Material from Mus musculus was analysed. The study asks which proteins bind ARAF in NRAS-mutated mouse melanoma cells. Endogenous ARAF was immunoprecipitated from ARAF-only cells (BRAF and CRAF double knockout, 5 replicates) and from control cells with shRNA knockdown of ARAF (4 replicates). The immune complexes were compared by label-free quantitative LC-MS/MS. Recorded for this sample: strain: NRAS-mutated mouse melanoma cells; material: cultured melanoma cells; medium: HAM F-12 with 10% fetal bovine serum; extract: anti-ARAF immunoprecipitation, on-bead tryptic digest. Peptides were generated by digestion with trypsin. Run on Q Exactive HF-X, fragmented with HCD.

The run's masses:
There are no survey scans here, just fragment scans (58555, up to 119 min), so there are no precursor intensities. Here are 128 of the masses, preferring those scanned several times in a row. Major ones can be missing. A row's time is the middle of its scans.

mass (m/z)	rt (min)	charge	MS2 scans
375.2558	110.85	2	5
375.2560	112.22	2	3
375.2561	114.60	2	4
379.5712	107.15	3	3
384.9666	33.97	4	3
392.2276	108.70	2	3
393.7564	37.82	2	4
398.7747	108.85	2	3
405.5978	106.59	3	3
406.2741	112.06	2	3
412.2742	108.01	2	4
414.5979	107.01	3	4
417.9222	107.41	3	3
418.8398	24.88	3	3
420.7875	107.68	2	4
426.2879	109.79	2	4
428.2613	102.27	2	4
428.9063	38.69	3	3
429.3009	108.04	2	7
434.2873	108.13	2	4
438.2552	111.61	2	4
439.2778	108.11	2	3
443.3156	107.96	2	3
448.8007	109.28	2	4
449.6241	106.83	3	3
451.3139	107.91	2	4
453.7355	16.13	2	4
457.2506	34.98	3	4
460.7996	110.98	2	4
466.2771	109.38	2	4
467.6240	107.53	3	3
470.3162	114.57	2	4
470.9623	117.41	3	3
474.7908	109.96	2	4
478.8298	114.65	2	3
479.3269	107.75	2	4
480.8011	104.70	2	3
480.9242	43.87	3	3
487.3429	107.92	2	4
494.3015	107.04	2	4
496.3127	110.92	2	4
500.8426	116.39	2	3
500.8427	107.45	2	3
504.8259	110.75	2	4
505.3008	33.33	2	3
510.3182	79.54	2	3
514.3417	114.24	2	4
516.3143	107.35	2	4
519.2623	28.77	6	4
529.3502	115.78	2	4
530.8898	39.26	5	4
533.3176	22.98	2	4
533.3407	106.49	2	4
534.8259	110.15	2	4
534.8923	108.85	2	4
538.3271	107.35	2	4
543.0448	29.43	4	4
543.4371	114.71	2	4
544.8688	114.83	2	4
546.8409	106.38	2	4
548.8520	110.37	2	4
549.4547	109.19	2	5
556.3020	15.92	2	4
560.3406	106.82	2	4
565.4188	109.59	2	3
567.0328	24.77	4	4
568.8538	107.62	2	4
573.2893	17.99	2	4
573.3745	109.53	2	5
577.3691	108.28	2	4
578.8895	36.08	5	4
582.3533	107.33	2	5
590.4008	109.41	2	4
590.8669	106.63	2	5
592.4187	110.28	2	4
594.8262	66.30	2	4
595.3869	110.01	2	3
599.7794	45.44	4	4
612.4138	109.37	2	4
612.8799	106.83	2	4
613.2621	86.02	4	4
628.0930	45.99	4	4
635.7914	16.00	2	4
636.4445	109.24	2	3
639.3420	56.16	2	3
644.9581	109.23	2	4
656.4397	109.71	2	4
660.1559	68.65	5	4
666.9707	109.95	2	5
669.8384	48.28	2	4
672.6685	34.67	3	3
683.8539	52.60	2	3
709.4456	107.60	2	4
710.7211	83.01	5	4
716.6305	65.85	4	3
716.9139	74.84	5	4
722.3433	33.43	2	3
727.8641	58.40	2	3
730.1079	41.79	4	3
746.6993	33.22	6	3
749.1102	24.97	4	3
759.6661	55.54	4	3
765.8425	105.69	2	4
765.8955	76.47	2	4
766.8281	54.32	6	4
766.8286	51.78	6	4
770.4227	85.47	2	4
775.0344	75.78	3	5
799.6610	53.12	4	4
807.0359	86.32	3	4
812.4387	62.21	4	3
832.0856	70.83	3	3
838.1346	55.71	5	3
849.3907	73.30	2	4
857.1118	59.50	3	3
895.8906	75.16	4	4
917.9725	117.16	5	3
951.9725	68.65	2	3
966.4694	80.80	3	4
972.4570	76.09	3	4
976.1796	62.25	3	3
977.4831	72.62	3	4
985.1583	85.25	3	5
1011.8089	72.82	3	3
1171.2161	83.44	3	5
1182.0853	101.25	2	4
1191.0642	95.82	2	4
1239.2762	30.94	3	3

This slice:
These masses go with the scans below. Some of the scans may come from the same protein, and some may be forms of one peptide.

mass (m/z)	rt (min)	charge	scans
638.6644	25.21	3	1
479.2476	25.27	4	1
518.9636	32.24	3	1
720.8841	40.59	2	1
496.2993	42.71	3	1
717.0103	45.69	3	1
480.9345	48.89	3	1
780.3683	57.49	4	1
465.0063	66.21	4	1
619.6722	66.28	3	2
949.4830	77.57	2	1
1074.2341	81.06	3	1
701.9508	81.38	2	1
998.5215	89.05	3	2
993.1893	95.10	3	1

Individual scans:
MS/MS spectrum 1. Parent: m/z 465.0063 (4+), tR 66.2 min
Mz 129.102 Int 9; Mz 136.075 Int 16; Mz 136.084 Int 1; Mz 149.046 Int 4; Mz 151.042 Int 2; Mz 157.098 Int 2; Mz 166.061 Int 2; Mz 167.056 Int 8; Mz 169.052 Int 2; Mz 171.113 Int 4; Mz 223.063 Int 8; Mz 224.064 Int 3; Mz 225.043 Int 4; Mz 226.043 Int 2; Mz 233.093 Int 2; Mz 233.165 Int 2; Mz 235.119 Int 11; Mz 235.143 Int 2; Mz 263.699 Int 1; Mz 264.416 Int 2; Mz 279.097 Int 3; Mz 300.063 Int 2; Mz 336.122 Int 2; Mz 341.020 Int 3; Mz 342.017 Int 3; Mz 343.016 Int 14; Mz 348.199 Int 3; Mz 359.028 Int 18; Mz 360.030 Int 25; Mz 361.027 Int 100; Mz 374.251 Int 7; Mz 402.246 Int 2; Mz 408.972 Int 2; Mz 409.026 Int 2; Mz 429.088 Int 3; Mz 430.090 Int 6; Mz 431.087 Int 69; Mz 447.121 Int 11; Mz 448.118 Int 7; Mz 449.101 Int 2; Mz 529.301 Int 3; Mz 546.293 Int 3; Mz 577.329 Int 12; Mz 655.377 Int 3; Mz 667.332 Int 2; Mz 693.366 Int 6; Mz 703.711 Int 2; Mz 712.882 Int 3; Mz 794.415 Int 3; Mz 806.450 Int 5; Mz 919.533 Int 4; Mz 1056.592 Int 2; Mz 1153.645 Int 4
Explained peaks: 374.251 [y3+] | 546.293 [y5+] | 693.366 [y6+] | 806.450 [y7+] | 919.533 [y8+] | 1056.592 [y9+] | 1153.645 [y10+] | 577.329 [y10++] | 655.377 [y12++] | 712.882 [y13++] | 794.415 [y14++] | 171.113 [b2+] | 129.102 [y1-H2O+] | 136.075 [Y immonium]
Potential peptides:
1. LGVYDGVPHLIFGDARK: very high, 99%
Protein: MCG1035416 (mCG_1035416, A0ABJ3HKR0)

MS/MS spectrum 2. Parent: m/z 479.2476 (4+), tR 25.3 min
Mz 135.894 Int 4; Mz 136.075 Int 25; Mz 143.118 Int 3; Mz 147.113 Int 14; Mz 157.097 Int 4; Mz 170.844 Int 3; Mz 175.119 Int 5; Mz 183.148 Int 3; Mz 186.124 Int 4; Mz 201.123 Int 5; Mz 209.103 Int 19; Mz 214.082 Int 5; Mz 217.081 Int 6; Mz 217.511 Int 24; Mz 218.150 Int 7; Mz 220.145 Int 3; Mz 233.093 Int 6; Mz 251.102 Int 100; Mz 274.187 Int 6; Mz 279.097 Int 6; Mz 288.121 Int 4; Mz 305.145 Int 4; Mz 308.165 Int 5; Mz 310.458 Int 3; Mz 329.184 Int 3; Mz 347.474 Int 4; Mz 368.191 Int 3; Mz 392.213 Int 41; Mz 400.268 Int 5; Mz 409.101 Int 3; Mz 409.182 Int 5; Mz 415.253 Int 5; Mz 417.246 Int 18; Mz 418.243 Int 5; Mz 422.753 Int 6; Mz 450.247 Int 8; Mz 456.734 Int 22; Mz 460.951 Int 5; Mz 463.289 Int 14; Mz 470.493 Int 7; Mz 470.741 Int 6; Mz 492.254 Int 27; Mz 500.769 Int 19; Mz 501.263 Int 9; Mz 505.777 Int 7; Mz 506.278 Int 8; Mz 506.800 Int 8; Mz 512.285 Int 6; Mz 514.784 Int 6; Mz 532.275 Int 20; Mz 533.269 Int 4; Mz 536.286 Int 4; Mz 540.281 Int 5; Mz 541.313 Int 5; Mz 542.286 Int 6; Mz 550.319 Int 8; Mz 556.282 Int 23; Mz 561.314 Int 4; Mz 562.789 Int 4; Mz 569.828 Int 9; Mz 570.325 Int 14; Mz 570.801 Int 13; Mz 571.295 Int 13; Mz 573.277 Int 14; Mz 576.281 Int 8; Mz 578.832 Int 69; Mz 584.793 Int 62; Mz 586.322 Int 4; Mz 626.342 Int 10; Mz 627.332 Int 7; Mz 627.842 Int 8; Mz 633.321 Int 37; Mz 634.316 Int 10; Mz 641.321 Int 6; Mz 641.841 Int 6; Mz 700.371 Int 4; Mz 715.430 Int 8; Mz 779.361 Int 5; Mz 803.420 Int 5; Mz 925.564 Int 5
Explained peaks: 147.113 [y1+] | 218.150 [y2+] | 417.246 [y4+] | 532.275 [y5+] | 633.321 [y6+] | 803.420 [y8+] | 392.213 [b6++] | 456.734 [b7++] | 492.254 [b8++] | 556.282 [b9++] | 584.793 [b10++] | 201.123 [y2-NH3+] | 329.184 [y3-NH3+] | 576.281 [b10-NH3++]
Potential peptides:
1. RRQVQDEAQGLTDAQAK: high, 90%
Protein: MCG1035416 (mCG_1035416, A0ABJ3HKR0)

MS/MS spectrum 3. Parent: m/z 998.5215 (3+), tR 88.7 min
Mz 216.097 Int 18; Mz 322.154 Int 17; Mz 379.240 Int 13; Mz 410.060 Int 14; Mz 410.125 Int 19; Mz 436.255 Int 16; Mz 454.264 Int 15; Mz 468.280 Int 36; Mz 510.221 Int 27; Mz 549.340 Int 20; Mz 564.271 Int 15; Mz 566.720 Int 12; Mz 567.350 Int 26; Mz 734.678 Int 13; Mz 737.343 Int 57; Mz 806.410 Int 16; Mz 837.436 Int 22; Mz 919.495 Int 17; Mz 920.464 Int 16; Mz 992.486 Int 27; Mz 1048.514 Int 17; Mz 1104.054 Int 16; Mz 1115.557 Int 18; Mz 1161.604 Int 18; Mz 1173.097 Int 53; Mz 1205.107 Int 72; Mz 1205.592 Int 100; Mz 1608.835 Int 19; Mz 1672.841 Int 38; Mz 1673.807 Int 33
Explained peaks: 322.154 [y2+] | 564.271 [y4+] | 806.410 [y6+] | 919.495 [y7+] | 1048.514 [y8+] | 1161.604 [y9+] | 1672.841 [y14+] | 1205.107 [y21++] | 1173.097 [y21-CH4SO++] | 468.280 [b5-H2O+] | 567.350 [b6-H2O+]
Potential peptides:
1. VATLTVPPAEDVQPSAQQLELLELEM(+15.99)R: high, 90%
Protein: Caspase activity and apoptosis inhibitor 1 (Caap1, Q8VDY9)

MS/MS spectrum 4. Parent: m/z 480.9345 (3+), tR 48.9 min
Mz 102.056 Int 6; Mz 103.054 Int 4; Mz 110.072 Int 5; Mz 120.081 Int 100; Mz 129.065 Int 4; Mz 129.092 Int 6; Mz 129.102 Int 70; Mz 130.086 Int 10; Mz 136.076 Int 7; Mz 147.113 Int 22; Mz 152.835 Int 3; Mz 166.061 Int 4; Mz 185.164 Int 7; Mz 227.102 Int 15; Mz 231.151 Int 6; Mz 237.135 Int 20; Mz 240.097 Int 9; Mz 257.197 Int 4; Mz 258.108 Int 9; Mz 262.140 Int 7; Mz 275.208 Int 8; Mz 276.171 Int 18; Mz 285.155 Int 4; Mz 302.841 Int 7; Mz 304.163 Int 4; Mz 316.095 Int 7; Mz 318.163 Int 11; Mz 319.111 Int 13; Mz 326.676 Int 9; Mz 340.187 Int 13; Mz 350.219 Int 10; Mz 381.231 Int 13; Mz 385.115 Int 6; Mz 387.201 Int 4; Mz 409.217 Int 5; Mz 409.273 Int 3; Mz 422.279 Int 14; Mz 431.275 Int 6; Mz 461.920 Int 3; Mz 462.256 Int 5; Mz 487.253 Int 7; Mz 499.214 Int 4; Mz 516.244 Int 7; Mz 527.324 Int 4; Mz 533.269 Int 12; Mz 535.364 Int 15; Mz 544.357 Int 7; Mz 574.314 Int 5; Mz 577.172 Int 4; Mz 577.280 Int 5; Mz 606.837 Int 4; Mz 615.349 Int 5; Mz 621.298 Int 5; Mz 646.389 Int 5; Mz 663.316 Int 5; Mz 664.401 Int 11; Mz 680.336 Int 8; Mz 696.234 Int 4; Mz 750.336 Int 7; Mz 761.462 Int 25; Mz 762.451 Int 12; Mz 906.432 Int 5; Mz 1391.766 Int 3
Explained peaks: 147.113 [y1+] | 275.208 [y2+] | 422.279 [y3+] | 535.364 [y4+] | 664.401 [y5+] | 761.462 [y6+] | 381.231 [y6++] | 276.171 [b2+] | 533.269 [b4+] | 680.336 [b5+] | 906.432 [b7+] | 129.102 [y1-H2O+] | 130.086 [y1-NH3+] | 257.197 [y2-H2O+] | 646.389 [y5-H2O+] | 574.314 [y9-H2O++] | 387.201 [b3-H2O+] | 516.244 [b4-NH3+] | 663.316 [b5-NH3+] | 227.102 [internal PE] | 240.097 [internal EQ-H2O] | 258.108 [internal EQ] | 340.187 [internal PEI] | 487.253 [internal FPEI] | 615.349 [internal PEIFK] | 102.056 [E immonium] | 120.081 [F immonium]
Potential peptides:
1. FKEQFPEIFKK: very high, 99%
Protein: MCG1035416 (mCG_1035416, A0ABJ3HKR0)

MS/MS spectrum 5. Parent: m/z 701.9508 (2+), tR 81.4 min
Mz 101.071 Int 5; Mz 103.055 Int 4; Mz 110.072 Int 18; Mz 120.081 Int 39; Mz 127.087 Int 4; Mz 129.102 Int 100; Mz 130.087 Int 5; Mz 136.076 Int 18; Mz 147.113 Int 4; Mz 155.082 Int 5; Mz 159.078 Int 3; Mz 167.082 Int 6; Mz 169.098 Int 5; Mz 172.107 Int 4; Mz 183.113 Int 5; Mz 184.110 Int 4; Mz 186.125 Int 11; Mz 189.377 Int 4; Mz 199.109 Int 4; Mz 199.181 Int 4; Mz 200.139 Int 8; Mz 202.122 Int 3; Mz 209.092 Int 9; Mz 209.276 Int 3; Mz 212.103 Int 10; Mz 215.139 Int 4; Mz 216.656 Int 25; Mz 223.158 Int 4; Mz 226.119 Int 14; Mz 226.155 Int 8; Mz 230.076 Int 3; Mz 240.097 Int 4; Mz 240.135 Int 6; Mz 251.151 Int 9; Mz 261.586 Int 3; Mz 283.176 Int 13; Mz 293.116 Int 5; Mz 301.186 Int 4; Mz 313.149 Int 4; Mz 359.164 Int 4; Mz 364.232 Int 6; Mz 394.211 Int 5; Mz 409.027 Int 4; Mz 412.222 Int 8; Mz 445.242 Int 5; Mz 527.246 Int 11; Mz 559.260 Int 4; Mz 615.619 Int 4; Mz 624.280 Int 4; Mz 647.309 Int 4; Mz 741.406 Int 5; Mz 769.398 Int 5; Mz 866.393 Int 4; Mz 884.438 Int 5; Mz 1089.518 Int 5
Explained peaks: nothing assigned
Potential peptides: no confident match

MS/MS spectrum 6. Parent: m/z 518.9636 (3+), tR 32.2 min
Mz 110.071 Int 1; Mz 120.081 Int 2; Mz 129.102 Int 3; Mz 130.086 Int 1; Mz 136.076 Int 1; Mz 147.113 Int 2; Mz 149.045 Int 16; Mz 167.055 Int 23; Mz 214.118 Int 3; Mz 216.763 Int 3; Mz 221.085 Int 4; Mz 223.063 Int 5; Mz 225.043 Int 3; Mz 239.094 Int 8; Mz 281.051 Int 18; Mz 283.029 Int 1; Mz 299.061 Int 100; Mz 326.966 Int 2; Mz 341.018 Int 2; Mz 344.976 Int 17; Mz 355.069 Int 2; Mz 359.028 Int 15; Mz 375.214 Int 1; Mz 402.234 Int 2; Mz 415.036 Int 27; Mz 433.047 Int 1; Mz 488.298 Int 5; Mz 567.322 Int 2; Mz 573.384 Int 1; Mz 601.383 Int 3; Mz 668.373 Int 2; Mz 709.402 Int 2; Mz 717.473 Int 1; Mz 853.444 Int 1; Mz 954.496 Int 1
Explained peaks: 147.113 [y1+] | 567.322 [y4+] | 668.373 [y5+] | 954.496 [y8+] | 375.214 [b3+] | 488.298 [b4+] | 601.383 [b5+] | 129.102 [y1-H2O+] | 130.086 [y1-NH3+] | 573.384 [a5+] | 120.081 [F immonium] | 136.076 [Y immonium]
Potential peptides:
1. RAFIITGQTYTRK: high, 90%
Protein: Adenylosuccinate lyase (Adsl, P54822)

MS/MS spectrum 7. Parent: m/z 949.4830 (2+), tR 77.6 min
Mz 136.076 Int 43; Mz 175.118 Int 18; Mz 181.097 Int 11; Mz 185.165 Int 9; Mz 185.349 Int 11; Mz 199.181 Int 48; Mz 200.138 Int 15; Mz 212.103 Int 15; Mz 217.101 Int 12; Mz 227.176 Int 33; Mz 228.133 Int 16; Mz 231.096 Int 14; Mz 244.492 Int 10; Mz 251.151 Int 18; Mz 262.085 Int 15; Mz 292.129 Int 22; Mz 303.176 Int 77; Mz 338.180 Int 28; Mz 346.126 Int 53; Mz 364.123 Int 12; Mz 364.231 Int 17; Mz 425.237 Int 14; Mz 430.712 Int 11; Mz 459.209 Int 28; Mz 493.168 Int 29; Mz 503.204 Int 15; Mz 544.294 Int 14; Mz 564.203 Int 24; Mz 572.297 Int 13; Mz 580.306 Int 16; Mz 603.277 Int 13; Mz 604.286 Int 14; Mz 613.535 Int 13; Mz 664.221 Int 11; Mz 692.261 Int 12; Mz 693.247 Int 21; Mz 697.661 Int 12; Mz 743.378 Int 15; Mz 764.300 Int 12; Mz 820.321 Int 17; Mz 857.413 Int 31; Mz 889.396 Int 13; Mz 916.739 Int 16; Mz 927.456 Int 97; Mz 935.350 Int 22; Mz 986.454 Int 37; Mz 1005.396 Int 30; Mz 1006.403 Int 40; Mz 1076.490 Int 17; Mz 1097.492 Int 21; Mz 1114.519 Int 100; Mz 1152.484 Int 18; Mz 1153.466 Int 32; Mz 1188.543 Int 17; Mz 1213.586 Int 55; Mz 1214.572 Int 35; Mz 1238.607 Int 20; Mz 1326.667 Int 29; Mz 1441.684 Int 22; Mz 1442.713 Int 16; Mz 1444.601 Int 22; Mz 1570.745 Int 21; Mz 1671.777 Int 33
Explained peaks: 175.118 [y1+] | 338.180 [y2+] | 580.306 [y4+] | 743.378 [y5+] | 857.413 [y6+] | 986.454 [y7+] | 1114.519 [y8+] | 1213.586 [y9+] | 1326.667 [y10+] | 1441.684 [y11+] | 1570.745 [y12+] | 1671.777 [y13+] | 227.176 [b2+] | 572.297 [b5+] | 1097.492 [y8-NH3+] | 199.181 [a2+] | 544.294 [a5+] | 346.126 [internal TED] | 459.209 [internal ITED] | 136.076 [Y immonium]
Potential peptides:
1. LITEDLVQENYLEYR: very high, 99%
Protein: MCG1035416 (mCG_1035416, A0ABJ3HKR0)

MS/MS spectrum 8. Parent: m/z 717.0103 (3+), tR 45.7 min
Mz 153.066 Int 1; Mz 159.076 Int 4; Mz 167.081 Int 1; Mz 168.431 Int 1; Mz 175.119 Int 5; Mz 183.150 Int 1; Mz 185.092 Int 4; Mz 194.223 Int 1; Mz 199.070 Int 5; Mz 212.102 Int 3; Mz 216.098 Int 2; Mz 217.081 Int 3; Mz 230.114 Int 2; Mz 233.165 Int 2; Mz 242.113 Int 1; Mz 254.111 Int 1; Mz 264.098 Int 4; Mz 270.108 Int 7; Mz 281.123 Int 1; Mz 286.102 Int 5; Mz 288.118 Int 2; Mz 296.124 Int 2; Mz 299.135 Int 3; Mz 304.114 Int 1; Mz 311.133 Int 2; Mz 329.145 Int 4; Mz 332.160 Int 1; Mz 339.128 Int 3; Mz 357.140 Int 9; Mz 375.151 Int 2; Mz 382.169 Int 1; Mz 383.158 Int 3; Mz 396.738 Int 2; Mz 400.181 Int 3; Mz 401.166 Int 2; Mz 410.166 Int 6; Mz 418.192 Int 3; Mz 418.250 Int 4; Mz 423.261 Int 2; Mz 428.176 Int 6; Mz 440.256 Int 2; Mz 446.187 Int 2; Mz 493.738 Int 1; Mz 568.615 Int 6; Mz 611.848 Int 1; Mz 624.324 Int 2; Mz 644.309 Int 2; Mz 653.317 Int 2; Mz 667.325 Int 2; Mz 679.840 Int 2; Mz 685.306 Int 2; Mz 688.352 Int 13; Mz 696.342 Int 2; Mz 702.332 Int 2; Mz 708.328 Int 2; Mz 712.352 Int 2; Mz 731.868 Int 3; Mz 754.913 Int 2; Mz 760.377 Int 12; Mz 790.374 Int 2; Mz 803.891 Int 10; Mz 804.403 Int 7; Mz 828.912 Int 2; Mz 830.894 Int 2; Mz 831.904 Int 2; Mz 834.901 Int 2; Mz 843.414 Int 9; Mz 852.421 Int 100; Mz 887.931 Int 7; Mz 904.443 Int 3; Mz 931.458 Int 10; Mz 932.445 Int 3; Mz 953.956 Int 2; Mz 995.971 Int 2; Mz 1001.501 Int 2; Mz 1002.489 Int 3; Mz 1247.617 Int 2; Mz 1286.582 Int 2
Explained peaks: 175.119 [y1+] | 418.250 [y3+] | 688.352 [y12++] | 731.868 [y13++] | 760.377 [y14++] | 803.891 [y15++] | 852.421 [y16++] | 887.931 [y17++] | 931.458 [y18++] | 995.971 [y19++] | 159.076 [b2+] | 288.118 [b3+] | 375.151 [b4+] | 446.187 [b5+] | 332.160 [y5-NH3++] | 1002.489 [y8-NH3+] | 679.840 [y12-NH3++] | 843.414 [y16-H2O++] | 270.108 [b3-H2O+] | 357.140 [b4-H2O+] | 428.176 [b5-H2O+] | 418.192 [a5+] | 167.081 [internal PS-H2O] | 185.092 [internal PS] | 199.070 [internal SE-H2O] | 217.081 [internal SE] | 242.113 [internal PSG] | 286.102 [internal SES-H2O] | 304.114 [internal SES] | 329.145 [internal PSGS]
Potential peptides:
1. ASESAPSGSPSATPLEFDSRR: very high, 99%
Protein: a variant or close relative of Eukaryotic translation initiation factor 4 gamma 3 (Eif4g3, Q80XI3)

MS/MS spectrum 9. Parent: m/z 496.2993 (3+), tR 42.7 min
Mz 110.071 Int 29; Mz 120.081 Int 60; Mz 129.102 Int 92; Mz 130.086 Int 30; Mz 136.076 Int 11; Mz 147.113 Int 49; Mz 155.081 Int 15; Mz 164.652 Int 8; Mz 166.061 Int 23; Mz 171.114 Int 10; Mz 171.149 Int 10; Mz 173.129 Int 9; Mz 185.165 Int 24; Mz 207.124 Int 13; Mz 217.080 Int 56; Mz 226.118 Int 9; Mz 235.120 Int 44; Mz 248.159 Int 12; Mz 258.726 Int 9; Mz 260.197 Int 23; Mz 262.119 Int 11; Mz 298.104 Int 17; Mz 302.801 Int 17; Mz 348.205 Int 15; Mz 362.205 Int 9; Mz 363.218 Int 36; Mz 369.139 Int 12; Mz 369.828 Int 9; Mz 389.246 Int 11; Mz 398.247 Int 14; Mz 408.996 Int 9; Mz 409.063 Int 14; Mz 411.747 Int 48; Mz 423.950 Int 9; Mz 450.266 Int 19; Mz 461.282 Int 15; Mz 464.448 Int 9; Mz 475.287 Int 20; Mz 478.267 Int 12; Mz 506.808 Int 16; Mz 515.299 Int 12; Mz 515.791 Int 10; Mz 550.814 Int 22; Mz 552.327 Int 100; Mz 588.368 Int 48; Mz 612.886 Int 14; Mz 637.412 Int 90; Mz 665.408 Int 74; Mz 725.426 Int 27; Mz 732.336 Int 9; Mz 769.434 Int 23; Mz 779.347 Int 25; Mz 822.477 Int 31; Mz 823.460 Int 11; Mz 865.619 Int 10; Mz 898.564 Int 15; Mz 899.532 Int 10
Explained peaks: 147.113 [y1+] | 248.159 [y2+] | 362.205 [y3+] | 475.287 [y4+] | 588.368 [y5+] | 725.426 [y6+] | 363.218 [y6++] | 822.477 [y7+] | 411.747 [y7++] | 398.247 [b4+] | 552.327 [b6+] | 665.408 [b7+] | 899.532 [b9+] | 450.266 [b9++] | 506.808 [b10++] | 129.102 [y1-H2O+] | 130.086 [y1-NH3+] | 637.412 [a7+] | 155.081 [internal GP] | 171.114 [internal LG] | 207.124 [internal PH-CO] | 235.120 [internal PH] | 348.205 [internal IPH] | 110.071 [H immonium]
Potential peptides:
1. RALGPGIPHIINTK: very high, 99%
Protein: DNA-directed RNA polymerase I subunit RPA49 (Polr1e, Q8K202)

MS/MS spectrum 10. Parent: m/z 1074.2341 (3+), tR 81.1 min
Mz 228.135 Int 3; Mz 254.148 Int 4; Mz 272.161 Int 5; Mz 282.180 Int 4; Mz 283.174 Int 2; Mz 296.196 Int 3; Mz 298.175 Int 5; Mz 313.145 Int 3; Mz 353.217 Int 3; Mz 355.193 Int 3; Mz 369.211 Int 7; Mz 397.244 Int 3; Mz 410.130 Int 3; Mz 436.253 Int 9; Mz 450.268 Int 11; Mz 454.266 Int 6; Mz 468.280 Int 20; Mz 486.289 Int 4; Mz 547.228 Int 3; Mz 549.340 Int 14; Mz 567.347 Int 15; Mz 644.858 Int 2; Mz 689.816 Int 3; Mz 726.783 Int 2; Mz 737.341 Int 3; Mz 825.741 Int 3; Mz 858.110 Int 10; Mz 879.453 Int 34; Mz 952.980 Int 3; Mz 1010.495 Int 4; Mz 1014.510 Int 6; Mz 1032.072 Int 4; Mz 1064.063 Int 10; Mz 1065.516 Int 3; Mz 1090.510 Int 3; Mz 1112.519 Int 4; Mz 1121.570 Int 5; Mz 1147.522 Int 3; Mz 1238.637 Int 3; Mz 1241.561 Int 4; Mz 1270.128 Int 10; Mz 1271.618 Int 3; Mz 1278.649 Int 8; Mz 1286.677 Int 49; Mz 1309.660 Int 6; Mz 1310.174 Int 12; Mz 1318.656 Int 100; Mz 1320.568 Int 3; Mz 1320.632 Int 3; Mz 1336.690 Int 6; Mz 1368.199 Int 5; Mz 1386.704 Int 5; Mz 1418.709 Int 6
Explained peaks: 1014.510 [y17++] | 1064.063 [y18++] | 1121.570 [y19++] | 1270.128 [y22++] | 1318.656 [y23++] | 1368.199 [y24++] | 1418.709 [y25++] | 272.161 [b3+] | 486.289 [b5+] | 1309.660 [y23-H2O++] | 1310.174 [y23-NH3++] | 254.148 [b3-H2O+] | 468.280 [b5-H2O+] | 567.347 [b6-H2O+] | 228.135 [internal VQ] | 298.175 [internal TVP]
Potential peptides:
1. VATLTVPPAEDVQPSAQQLELLELEM(+15.99)RAR: high, 90%
Protein: Caspase activity and apoptosis inhibitor 1 (Caap1, Q8VDY9)

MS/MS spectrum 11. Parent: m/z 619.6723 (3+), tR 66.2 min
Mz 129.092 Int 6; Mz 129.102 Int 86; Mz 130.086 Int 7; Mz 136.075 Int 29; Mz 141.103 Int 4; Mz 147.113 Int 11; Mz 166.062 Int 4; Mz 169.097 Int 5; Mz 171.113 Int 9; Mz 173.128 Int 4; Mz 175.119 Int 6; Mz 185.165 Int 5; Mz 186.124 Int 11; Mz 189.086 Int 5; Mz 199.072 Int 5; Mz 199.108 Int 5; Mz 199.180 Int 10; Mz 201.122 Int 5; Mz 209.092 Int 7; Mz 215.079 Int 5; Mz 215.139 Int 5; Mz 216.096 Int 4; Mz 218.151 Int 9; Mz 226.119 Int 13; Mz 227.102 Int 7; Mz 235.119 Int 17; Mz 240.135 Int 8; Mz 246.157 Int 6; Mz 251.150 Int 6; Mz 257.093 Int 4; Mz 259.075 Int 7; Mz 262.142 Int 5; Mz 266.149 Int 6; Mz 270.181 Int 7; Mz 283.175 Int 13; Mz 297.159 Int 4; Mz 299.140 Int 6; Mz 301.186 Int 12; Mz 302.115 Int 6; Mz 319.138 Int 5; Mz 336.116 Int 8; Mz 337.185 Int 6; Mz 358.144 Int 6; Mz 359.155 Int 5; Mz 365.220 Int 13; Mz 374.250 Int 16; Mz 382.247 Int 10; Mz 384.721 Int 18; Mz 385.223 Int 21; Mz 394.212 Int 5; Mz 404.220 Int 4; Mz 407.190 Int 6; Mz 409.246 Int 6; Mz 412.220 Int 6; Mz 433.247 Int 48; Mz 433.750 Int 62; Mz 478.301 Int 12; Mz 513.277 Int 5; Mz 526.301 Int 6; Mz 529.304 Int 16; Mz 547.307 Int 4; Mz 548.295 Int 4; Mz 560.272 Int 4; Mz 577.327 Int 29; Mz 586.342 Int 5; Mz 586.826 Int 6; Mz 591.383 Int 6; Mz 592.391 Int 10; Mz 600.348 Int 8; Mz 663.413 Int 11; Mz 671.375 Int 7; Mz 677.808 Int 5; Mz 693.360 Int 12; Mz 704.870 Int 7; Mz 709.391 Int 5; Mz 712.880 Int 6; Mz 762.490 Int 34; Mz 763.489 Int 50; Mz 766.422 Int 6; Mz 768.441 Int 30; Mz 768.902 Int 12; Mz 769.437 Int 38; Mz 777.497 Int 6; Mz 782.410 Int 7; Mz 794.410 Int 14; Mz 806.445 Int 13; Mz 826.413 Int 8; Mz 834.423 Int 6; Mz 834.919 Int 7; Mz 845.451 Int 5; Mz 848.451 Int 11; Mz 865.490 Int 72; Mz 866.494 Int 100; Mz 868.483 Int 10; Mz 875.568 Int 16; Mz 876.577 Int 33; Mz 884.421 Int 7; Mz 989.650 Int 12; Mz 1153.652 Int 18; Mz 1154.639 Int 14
The same neutral mass as scan 1, at another charge and at about the same time. Recurring here: scan 1's b2+, y3+, y6+, y7+, y10+, y10++, y13++ and y14++.
Explained peaks: 147.113 [y1+] | 374.250 [y3+] | 693.360 [y6+] | 806.445 [y7+] | 1153.652 [y10+] | 577.327 [y10++] | 712.880 [y13++] | 794.410 [y14++] | 171.113 [b2+] | 270.181 [b3+] | 433.247 [b4+] | 129.102 [y1-H2O+] | 130.086 [y1-NH3+] | 768.902 [b15-H2O++] | 136.075 [Y immonium]
Potential peptides:
1. LGVYDGVPHLIFGDARK: very high, 99%
Protein: MCG1035416 (mCG_1035416, A0ABJ3HKR0)

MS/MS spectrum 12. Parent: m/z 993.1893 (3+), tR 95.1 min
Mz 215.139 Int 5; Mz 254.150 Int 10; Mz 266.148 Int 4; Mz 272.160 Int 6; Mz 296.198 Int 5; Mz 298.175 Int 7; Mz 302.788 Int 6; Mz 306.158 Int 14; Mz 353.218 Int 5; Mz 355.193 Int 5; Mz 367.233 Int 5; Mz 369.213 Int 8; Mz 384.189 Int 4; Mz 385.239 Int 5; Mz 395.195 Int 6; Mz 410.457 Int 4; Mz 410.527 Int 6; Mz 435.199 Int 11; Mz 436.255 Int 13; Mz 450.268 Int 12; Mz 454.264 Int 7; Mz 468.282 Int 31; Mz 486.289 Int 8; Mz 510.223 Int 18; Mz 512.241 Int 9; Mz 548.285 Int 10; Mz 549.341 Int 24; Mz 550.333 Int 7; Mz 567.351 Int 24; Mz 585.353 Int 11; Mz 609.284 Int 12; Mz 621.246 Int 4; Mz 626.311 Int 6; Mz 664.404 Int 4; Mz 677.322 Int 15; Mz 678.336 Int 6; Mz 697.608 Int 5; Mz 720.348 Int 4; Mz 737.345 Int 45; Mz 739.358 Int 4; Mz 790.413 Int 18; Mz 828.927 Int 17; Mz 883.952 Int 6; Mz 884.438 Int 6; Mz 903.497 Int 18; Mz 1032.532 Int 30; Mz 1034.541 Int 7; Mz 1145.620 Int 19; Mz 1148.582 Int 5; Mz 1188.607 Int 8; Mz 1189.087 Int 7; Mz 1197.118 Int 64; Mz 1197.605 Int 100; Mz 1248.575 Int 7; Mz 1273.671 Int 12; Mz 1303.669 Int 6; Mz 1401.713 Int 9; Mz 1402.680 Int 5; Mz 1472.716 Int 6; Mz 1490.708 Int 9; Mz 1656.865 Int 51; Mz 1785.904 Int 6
Compared with scan 3, the neutral mass is about 16.00 Da lighter. Moved by the same mass: scan 3's y2+ to 306.158, y4+ to 548.285, y6+ to 790.413, y7+ to 903.497, y8+ to 1032.532.
Explained peaks: 306.158 [y2+] | 435.199 [y3+] | 548.285 [y4+] | 677.322 [y5+] | 790.413 [y6+] | 903.497 [y7+] | 1032.532 [y8+] | 1145.620 [y9+] | 1273.671 [y10+] | 1401.713 [y11+] | 1656.865 [y14+] | 828.927 [y14++] | 1148.582 [y20++] | 1197.118 [y21++] | 272.160 [b3+] | 385.239 [b4+] | 486.289 [b5+] | 585.353 [b6+] | 883.952 [y15-H2O++] | 884.438 [y15-NH3++] | 1188.607 [y21-NH3++] | 254.150 [b3-H2O+] | 367.233 [b4-H2O+] | 468.282 [b5-H2O+] | 567.351 [b6-H2O+] | 664.404 [b7-H2O+] | 1303.669 [b13-H2O+] | 215.139 [internal TL] | 266.148 [internal PPA] | 298.175 [internal TVP] | 384.189 [internal QPSA] | 512.241 [internal PSAQQ] | 609.284 [internal PPAEDV]
Potential peptides:
1. VATLTVPPAEDVQPSAQQLELLELEMR: very high, 99%
Protein: Caspase activity and apoptosis inhibitor 1 (Caap1, Q8VDY9)

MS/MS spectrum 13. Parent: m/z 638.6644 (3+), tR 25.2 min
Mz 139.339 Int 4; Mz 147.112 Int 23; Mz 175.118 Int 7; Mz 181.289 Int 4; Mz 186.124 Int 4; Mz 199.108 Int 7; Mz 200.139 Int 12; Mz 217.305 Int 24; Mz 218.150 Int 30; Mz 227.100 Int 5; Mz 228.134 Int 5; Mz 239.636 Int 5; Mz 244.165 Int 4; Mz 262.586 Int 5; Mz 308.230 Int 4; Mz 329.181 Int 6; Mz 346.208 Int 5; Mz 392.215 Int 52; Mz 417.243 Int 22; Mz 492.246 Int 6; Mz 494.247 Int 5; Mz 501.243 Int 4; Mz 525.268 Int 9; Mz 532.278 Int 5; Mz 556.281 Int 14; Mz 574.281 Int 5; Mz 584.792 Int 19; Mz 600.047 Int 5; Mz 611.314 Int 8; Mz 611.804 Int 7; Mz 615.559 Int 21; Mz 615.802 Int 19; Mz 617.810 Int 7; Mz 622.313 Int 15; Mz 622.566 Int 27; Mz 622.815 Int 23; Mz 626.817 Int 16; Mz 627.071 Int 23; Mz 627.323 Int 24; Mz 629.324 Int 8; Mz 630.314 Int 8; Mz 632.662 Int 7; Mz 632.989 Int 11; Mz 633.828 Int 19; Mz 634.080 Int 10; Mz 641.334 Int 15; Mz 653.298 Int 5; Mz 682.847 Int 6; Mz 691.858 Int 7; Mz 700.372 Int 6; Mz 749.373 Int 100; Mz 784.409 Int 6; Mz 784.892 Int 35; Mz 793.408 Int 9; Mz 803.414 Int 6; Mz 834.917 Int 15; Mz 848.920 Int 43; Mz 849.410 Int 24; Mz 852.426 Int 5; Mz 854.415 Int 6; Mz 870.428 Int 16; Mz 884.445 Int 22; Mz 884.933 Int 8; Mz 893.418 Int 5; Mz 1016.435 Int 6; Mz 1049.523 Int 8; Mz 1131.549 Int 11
The same neutral mass as scan 2, in a different charge state and at about the same time. The peaks in common include scan 2's b8++, b9++, b10++, y1+, y2+, y4+, y5+ and y8+.
Explained peaks: 147.112 [y1+] | 218.150 [y2+] | 346.208 [y3+] | 417.243 [y4+] | 532.278 [y5+] | 803.414 [y8+] | 1131.549 [y11+] | 392.215 [b6++] | 492.246 [b8++] | 556.281 [b9++] | 584.792 [b10++] | 641.334 [b11++] | 691.858 [b12++] | 749.373 [b13++] | 784.892 [b14++] | 848.920 [b15++] | 884.445 [b16++] | 200.139 [y2-H2O+] | 329.181 [y3-NH3+] | 870.428 [y16-H2O++] | 682.847 [b12-H2O++] | 632.662 [parent-H2O+++] | 632.989 [parent-NH3+++] | 228.134 [internal QV]
Potential peptides:
1. RRQVQDEAQGLTDAQAK: very high, 99%
Protein: MCG1035416 (mCG_1035416, A0ABJ3HKR0)

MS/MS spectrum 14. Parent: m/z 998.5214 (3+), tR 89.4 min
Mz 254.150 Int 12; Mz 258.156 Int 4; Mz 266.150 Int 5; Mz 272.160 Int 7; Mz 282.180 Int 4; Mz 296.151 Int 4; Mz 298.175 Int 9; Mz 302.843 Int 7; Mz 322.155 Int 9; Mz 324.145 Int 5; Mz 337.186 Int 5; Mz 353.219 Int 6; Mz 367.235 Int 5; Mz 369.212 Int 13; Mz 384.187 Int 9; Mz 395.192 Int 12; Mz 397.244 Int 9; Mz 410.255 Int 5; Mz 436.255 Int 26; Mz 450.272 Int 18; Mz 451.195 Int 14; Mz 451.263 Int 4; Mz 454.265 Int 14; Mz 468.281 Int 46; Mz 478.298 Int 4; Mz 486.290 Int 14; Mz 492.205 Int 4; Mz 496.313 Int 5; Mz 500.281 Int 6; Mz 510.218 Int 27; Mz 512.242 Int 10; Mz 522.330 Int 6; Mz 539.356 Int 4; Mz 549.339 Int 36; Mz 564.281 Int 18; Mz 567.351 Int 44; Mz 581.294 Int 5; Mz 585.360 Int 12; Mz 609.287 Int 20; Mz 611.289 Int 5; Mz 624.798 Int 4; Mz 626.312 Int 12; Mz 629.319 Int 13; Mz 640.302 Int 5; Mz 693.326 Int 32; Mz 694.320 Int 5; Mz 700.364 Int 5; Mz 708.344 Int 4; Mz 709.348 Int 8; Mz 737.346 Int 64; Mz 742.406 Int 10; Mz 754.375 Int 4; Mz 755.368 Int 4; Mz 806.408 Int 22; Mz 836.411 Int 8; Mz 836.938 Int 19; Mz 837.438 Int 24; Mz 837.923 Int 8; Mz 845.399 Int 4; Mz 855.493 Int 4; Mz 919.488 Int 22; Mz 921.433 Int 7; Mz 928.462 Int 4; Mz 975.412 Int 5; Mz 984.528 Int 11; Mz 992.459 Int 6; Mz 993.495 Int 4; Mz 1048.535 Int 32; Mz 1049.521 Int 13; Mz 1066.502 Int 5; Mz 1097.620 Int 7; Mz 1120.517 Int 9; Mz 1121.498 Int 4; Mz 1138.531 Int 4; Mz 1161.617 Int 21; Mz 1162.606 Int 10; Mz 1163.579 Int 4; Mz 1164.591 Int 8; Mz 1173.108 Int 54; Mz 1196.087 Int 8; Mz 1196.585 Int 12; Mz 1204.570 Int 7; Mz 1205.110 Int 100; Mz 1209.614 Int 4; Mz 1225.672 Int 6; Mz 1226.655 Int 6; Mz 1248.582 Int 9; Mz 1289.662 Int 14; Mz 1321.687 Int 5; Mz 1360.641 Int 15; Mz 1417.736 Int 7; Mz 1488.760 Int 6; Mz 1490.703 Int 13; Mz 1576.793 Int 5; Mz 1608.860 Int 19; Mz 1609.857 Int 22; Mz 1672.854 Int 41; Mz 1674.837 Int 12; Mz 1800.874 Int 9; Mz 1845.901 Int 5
The same precursor as scan 3. Shared peaks include that scan's y2+, y4+, y6+, y7+, y8+, y9+, y14+ and y21++.
Explained peaks: 322.155 [y2+] | 451.195 [y3+] | 564.281 [y4+] | 693.326 [y5+] | 806.408 [y6+] | 919.488 [y7+] | 1048.535 [y8+] | 1161.617 [y9+] | 1289.662 [y10+] | 1417.736 [y11+] | 1488.760 [y12+] | 1672.854 [y14+] | 836.938 [y14++] | 1205.110 [y21++] | 272.160 [b3+] | 486.290 [b5+] | 585.360 [b6+] | 1321.687 [b13+] | 1576.793 [b16+] | 258.156 [y2-CH4SO+] | 500.281 [y4-CH4SO+] | 742.406 [y6-CH4SO+] | 395.192 [y6-NH3++] | 855.493 [y7-CH4SO+] | 984.528 [y8-CH4SO+] | 1097.620 [y9-CH4SO+] | 1225.672 [y10-CH4SO+] | 700.364 [y11-H2O++] | 1608.860 [y14-CH4SO+] | 1173.108 [y21-CH4SO++] | 1196.087 [y21-H2O++] | 1196.585 [y21-NH3++] | 254.150 [b3-H2O+] | 367.235 [b4-H2O+] | 468.281 [b5-H2O+] | 567.351 [b6-H2O+] | 266.150 [internal PPA] | 298.175 [internal TVP] | 384.187 [internal QPSA] | 510.218 [internal PPAED] | 512.242 [internal PSAQQ] | 609.287 [internal PPAEDV] | 837.438 [y14++ 13C] | 1609.857 [y14-CH4SO+ 13C]
Potential peptides:
1. VATLTVPPAEDVQPSAQQLELLELEM(+15.99)R: very high, 99%
Protein: Caspase activity and apoptosis inhibitor 1 (Caap1, Q8VDY9)

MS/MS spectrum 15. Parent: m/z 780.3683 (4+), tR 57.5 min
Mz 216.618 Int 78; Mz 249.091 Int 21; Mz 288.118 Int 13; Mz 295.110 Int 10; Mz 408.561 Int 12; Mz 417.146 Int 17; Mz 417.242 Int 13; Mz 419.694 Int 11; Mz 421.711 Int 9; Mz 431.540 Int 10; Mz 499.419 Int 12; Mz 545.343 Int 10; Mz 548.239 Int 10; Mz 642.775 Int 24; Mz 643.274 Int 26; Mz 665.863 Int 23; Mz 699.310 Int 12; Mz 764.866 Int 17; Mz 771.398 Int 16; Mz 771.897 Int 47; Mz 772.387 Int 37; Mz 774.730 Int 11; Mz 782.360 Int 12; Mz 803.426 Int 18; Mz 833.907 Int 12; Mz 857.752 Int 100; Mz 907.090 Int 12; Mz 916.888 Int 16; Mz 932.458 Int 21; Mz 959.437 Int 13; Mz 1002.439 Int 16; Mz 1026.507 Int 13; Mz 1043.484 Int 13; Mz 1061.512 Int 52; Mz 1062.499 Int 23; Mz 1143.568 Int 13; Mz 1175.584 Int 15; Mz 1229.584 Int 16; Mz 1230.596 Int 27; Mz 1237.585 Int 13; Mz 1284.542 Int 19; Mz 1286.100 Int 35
Explained peaks: 417.242 [y4+] | 545.343 [y5+] | 803.426 [y7+] | 932.458 [y8+] | 1061.512 [y9+] | 1237.585 [y21++] | 1286.100 [y22++] | 857.752 [y22+++] | 548.239 [b5+] | 1043.484 [y9-H2O+] | 288.118 [internal GET]
Potential peptides:
1. IGETM(+15.99)PSAYSSRYEQDLIEEEEKAQAK: high, 90%
Protein: MCG1035416 (mCG_1035416, A0ABJ3HKR0)

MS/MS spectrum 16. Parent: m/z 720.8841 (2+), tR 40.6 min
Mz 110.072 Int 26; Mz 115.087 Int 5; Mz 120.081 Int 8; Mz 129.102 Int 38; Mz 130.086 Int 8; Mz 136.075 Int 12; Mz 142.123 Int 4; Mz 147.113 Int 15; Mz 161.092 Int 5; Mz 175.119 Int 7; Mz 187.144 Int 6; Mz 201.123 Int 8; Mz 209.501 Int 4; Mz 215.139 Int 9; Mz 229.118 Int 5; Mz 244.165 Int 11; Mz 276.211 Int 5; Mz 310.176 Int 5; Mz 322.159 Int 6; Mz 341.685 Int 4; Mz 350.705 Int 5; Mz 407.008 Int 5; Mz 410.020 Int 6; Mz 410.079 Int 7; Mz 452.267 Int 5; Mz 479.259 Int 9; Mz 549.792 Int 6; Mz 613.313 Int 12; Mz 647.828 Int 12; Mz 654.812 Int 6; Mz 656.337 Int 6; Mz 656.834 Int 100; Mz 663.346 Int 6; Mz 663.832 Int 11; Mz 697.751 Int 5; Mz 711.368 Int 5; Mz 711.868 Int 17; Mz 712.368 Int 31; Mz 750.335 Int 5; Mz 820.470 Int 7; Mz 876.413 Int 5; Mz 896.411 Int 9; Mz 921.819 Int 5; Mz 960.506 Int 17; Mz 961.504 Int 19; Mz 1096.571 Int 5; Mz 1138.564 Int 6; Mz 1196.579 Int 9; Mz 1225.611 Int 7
Explained peaks: nothing assigned
Potential peptides: not identified

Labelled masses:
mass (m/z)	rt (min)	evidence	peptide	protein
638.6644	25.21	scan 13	RRQVQDEAQGLTDAQAK	MCG1035416 (A0ABJ3HKR0)
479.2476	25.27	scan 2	RRQVQDEAQGLTDAQAK	MCG1035416 (A0ABJ3HKR0)
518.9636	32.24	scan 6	RAFIITGQTYTRK	Adsl
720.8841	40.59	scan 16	unlabelled	-
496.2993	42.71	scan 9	RALGPGIPHIINTK	Polr1e
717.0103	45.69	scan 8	ASESAPSGSPSATPLEFDSRR	a variant or close relative of Eif4g3
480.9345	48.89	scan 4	FKEQFPEIFKK	MCG1035416 (A0ABJ3HKR0)
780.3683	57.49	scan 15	IGETM(+15.99)PSAYSSRYEQDLIEEEEKAQAK	MCG1035416 (A0ABJ3HKR0)
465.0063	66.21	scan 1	LGVYDGVPHLIFGDARK	MCG1035416 (A0ABJ3HKR0)
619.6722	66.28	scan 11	LGVYDGVPHLIFGDARK	MCG1035416 (A0ABJ3HKR0)
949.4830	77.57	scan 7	LITEDLVQENYLEYR	MCG1035416 (A0ABJ3HKR0)
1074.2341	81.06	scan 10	VATLTVPPAEDVQPSAQQLELLELEM(+15.99)RAR	Caap1
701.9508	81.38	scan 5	unlabelled	-
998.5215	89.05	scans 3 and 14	VATLTVPPAEDVQPSAQQLELLELEM(+15.99)R	Caap1
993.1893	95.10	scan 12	VATLTVPPAEDVQPSAQQLELLELEMR	Caap1

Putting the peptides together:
- Scans 1, 2, 4, 7, 11, 13 and 15: 5 peptides of MCG1035416 (mCG_1035416, A0ABJ3HKR0). These scans cover residues 15-31, 140-150, 225-256 and 290-316 of its 340 residues.
- Scans 3, 10, 12 and 14: 2 peptides of Caspase activity and apoptosis inhibitor 1 (Caap1, Q8VDY9). These scans cover residues 313-341 of its 356 residues.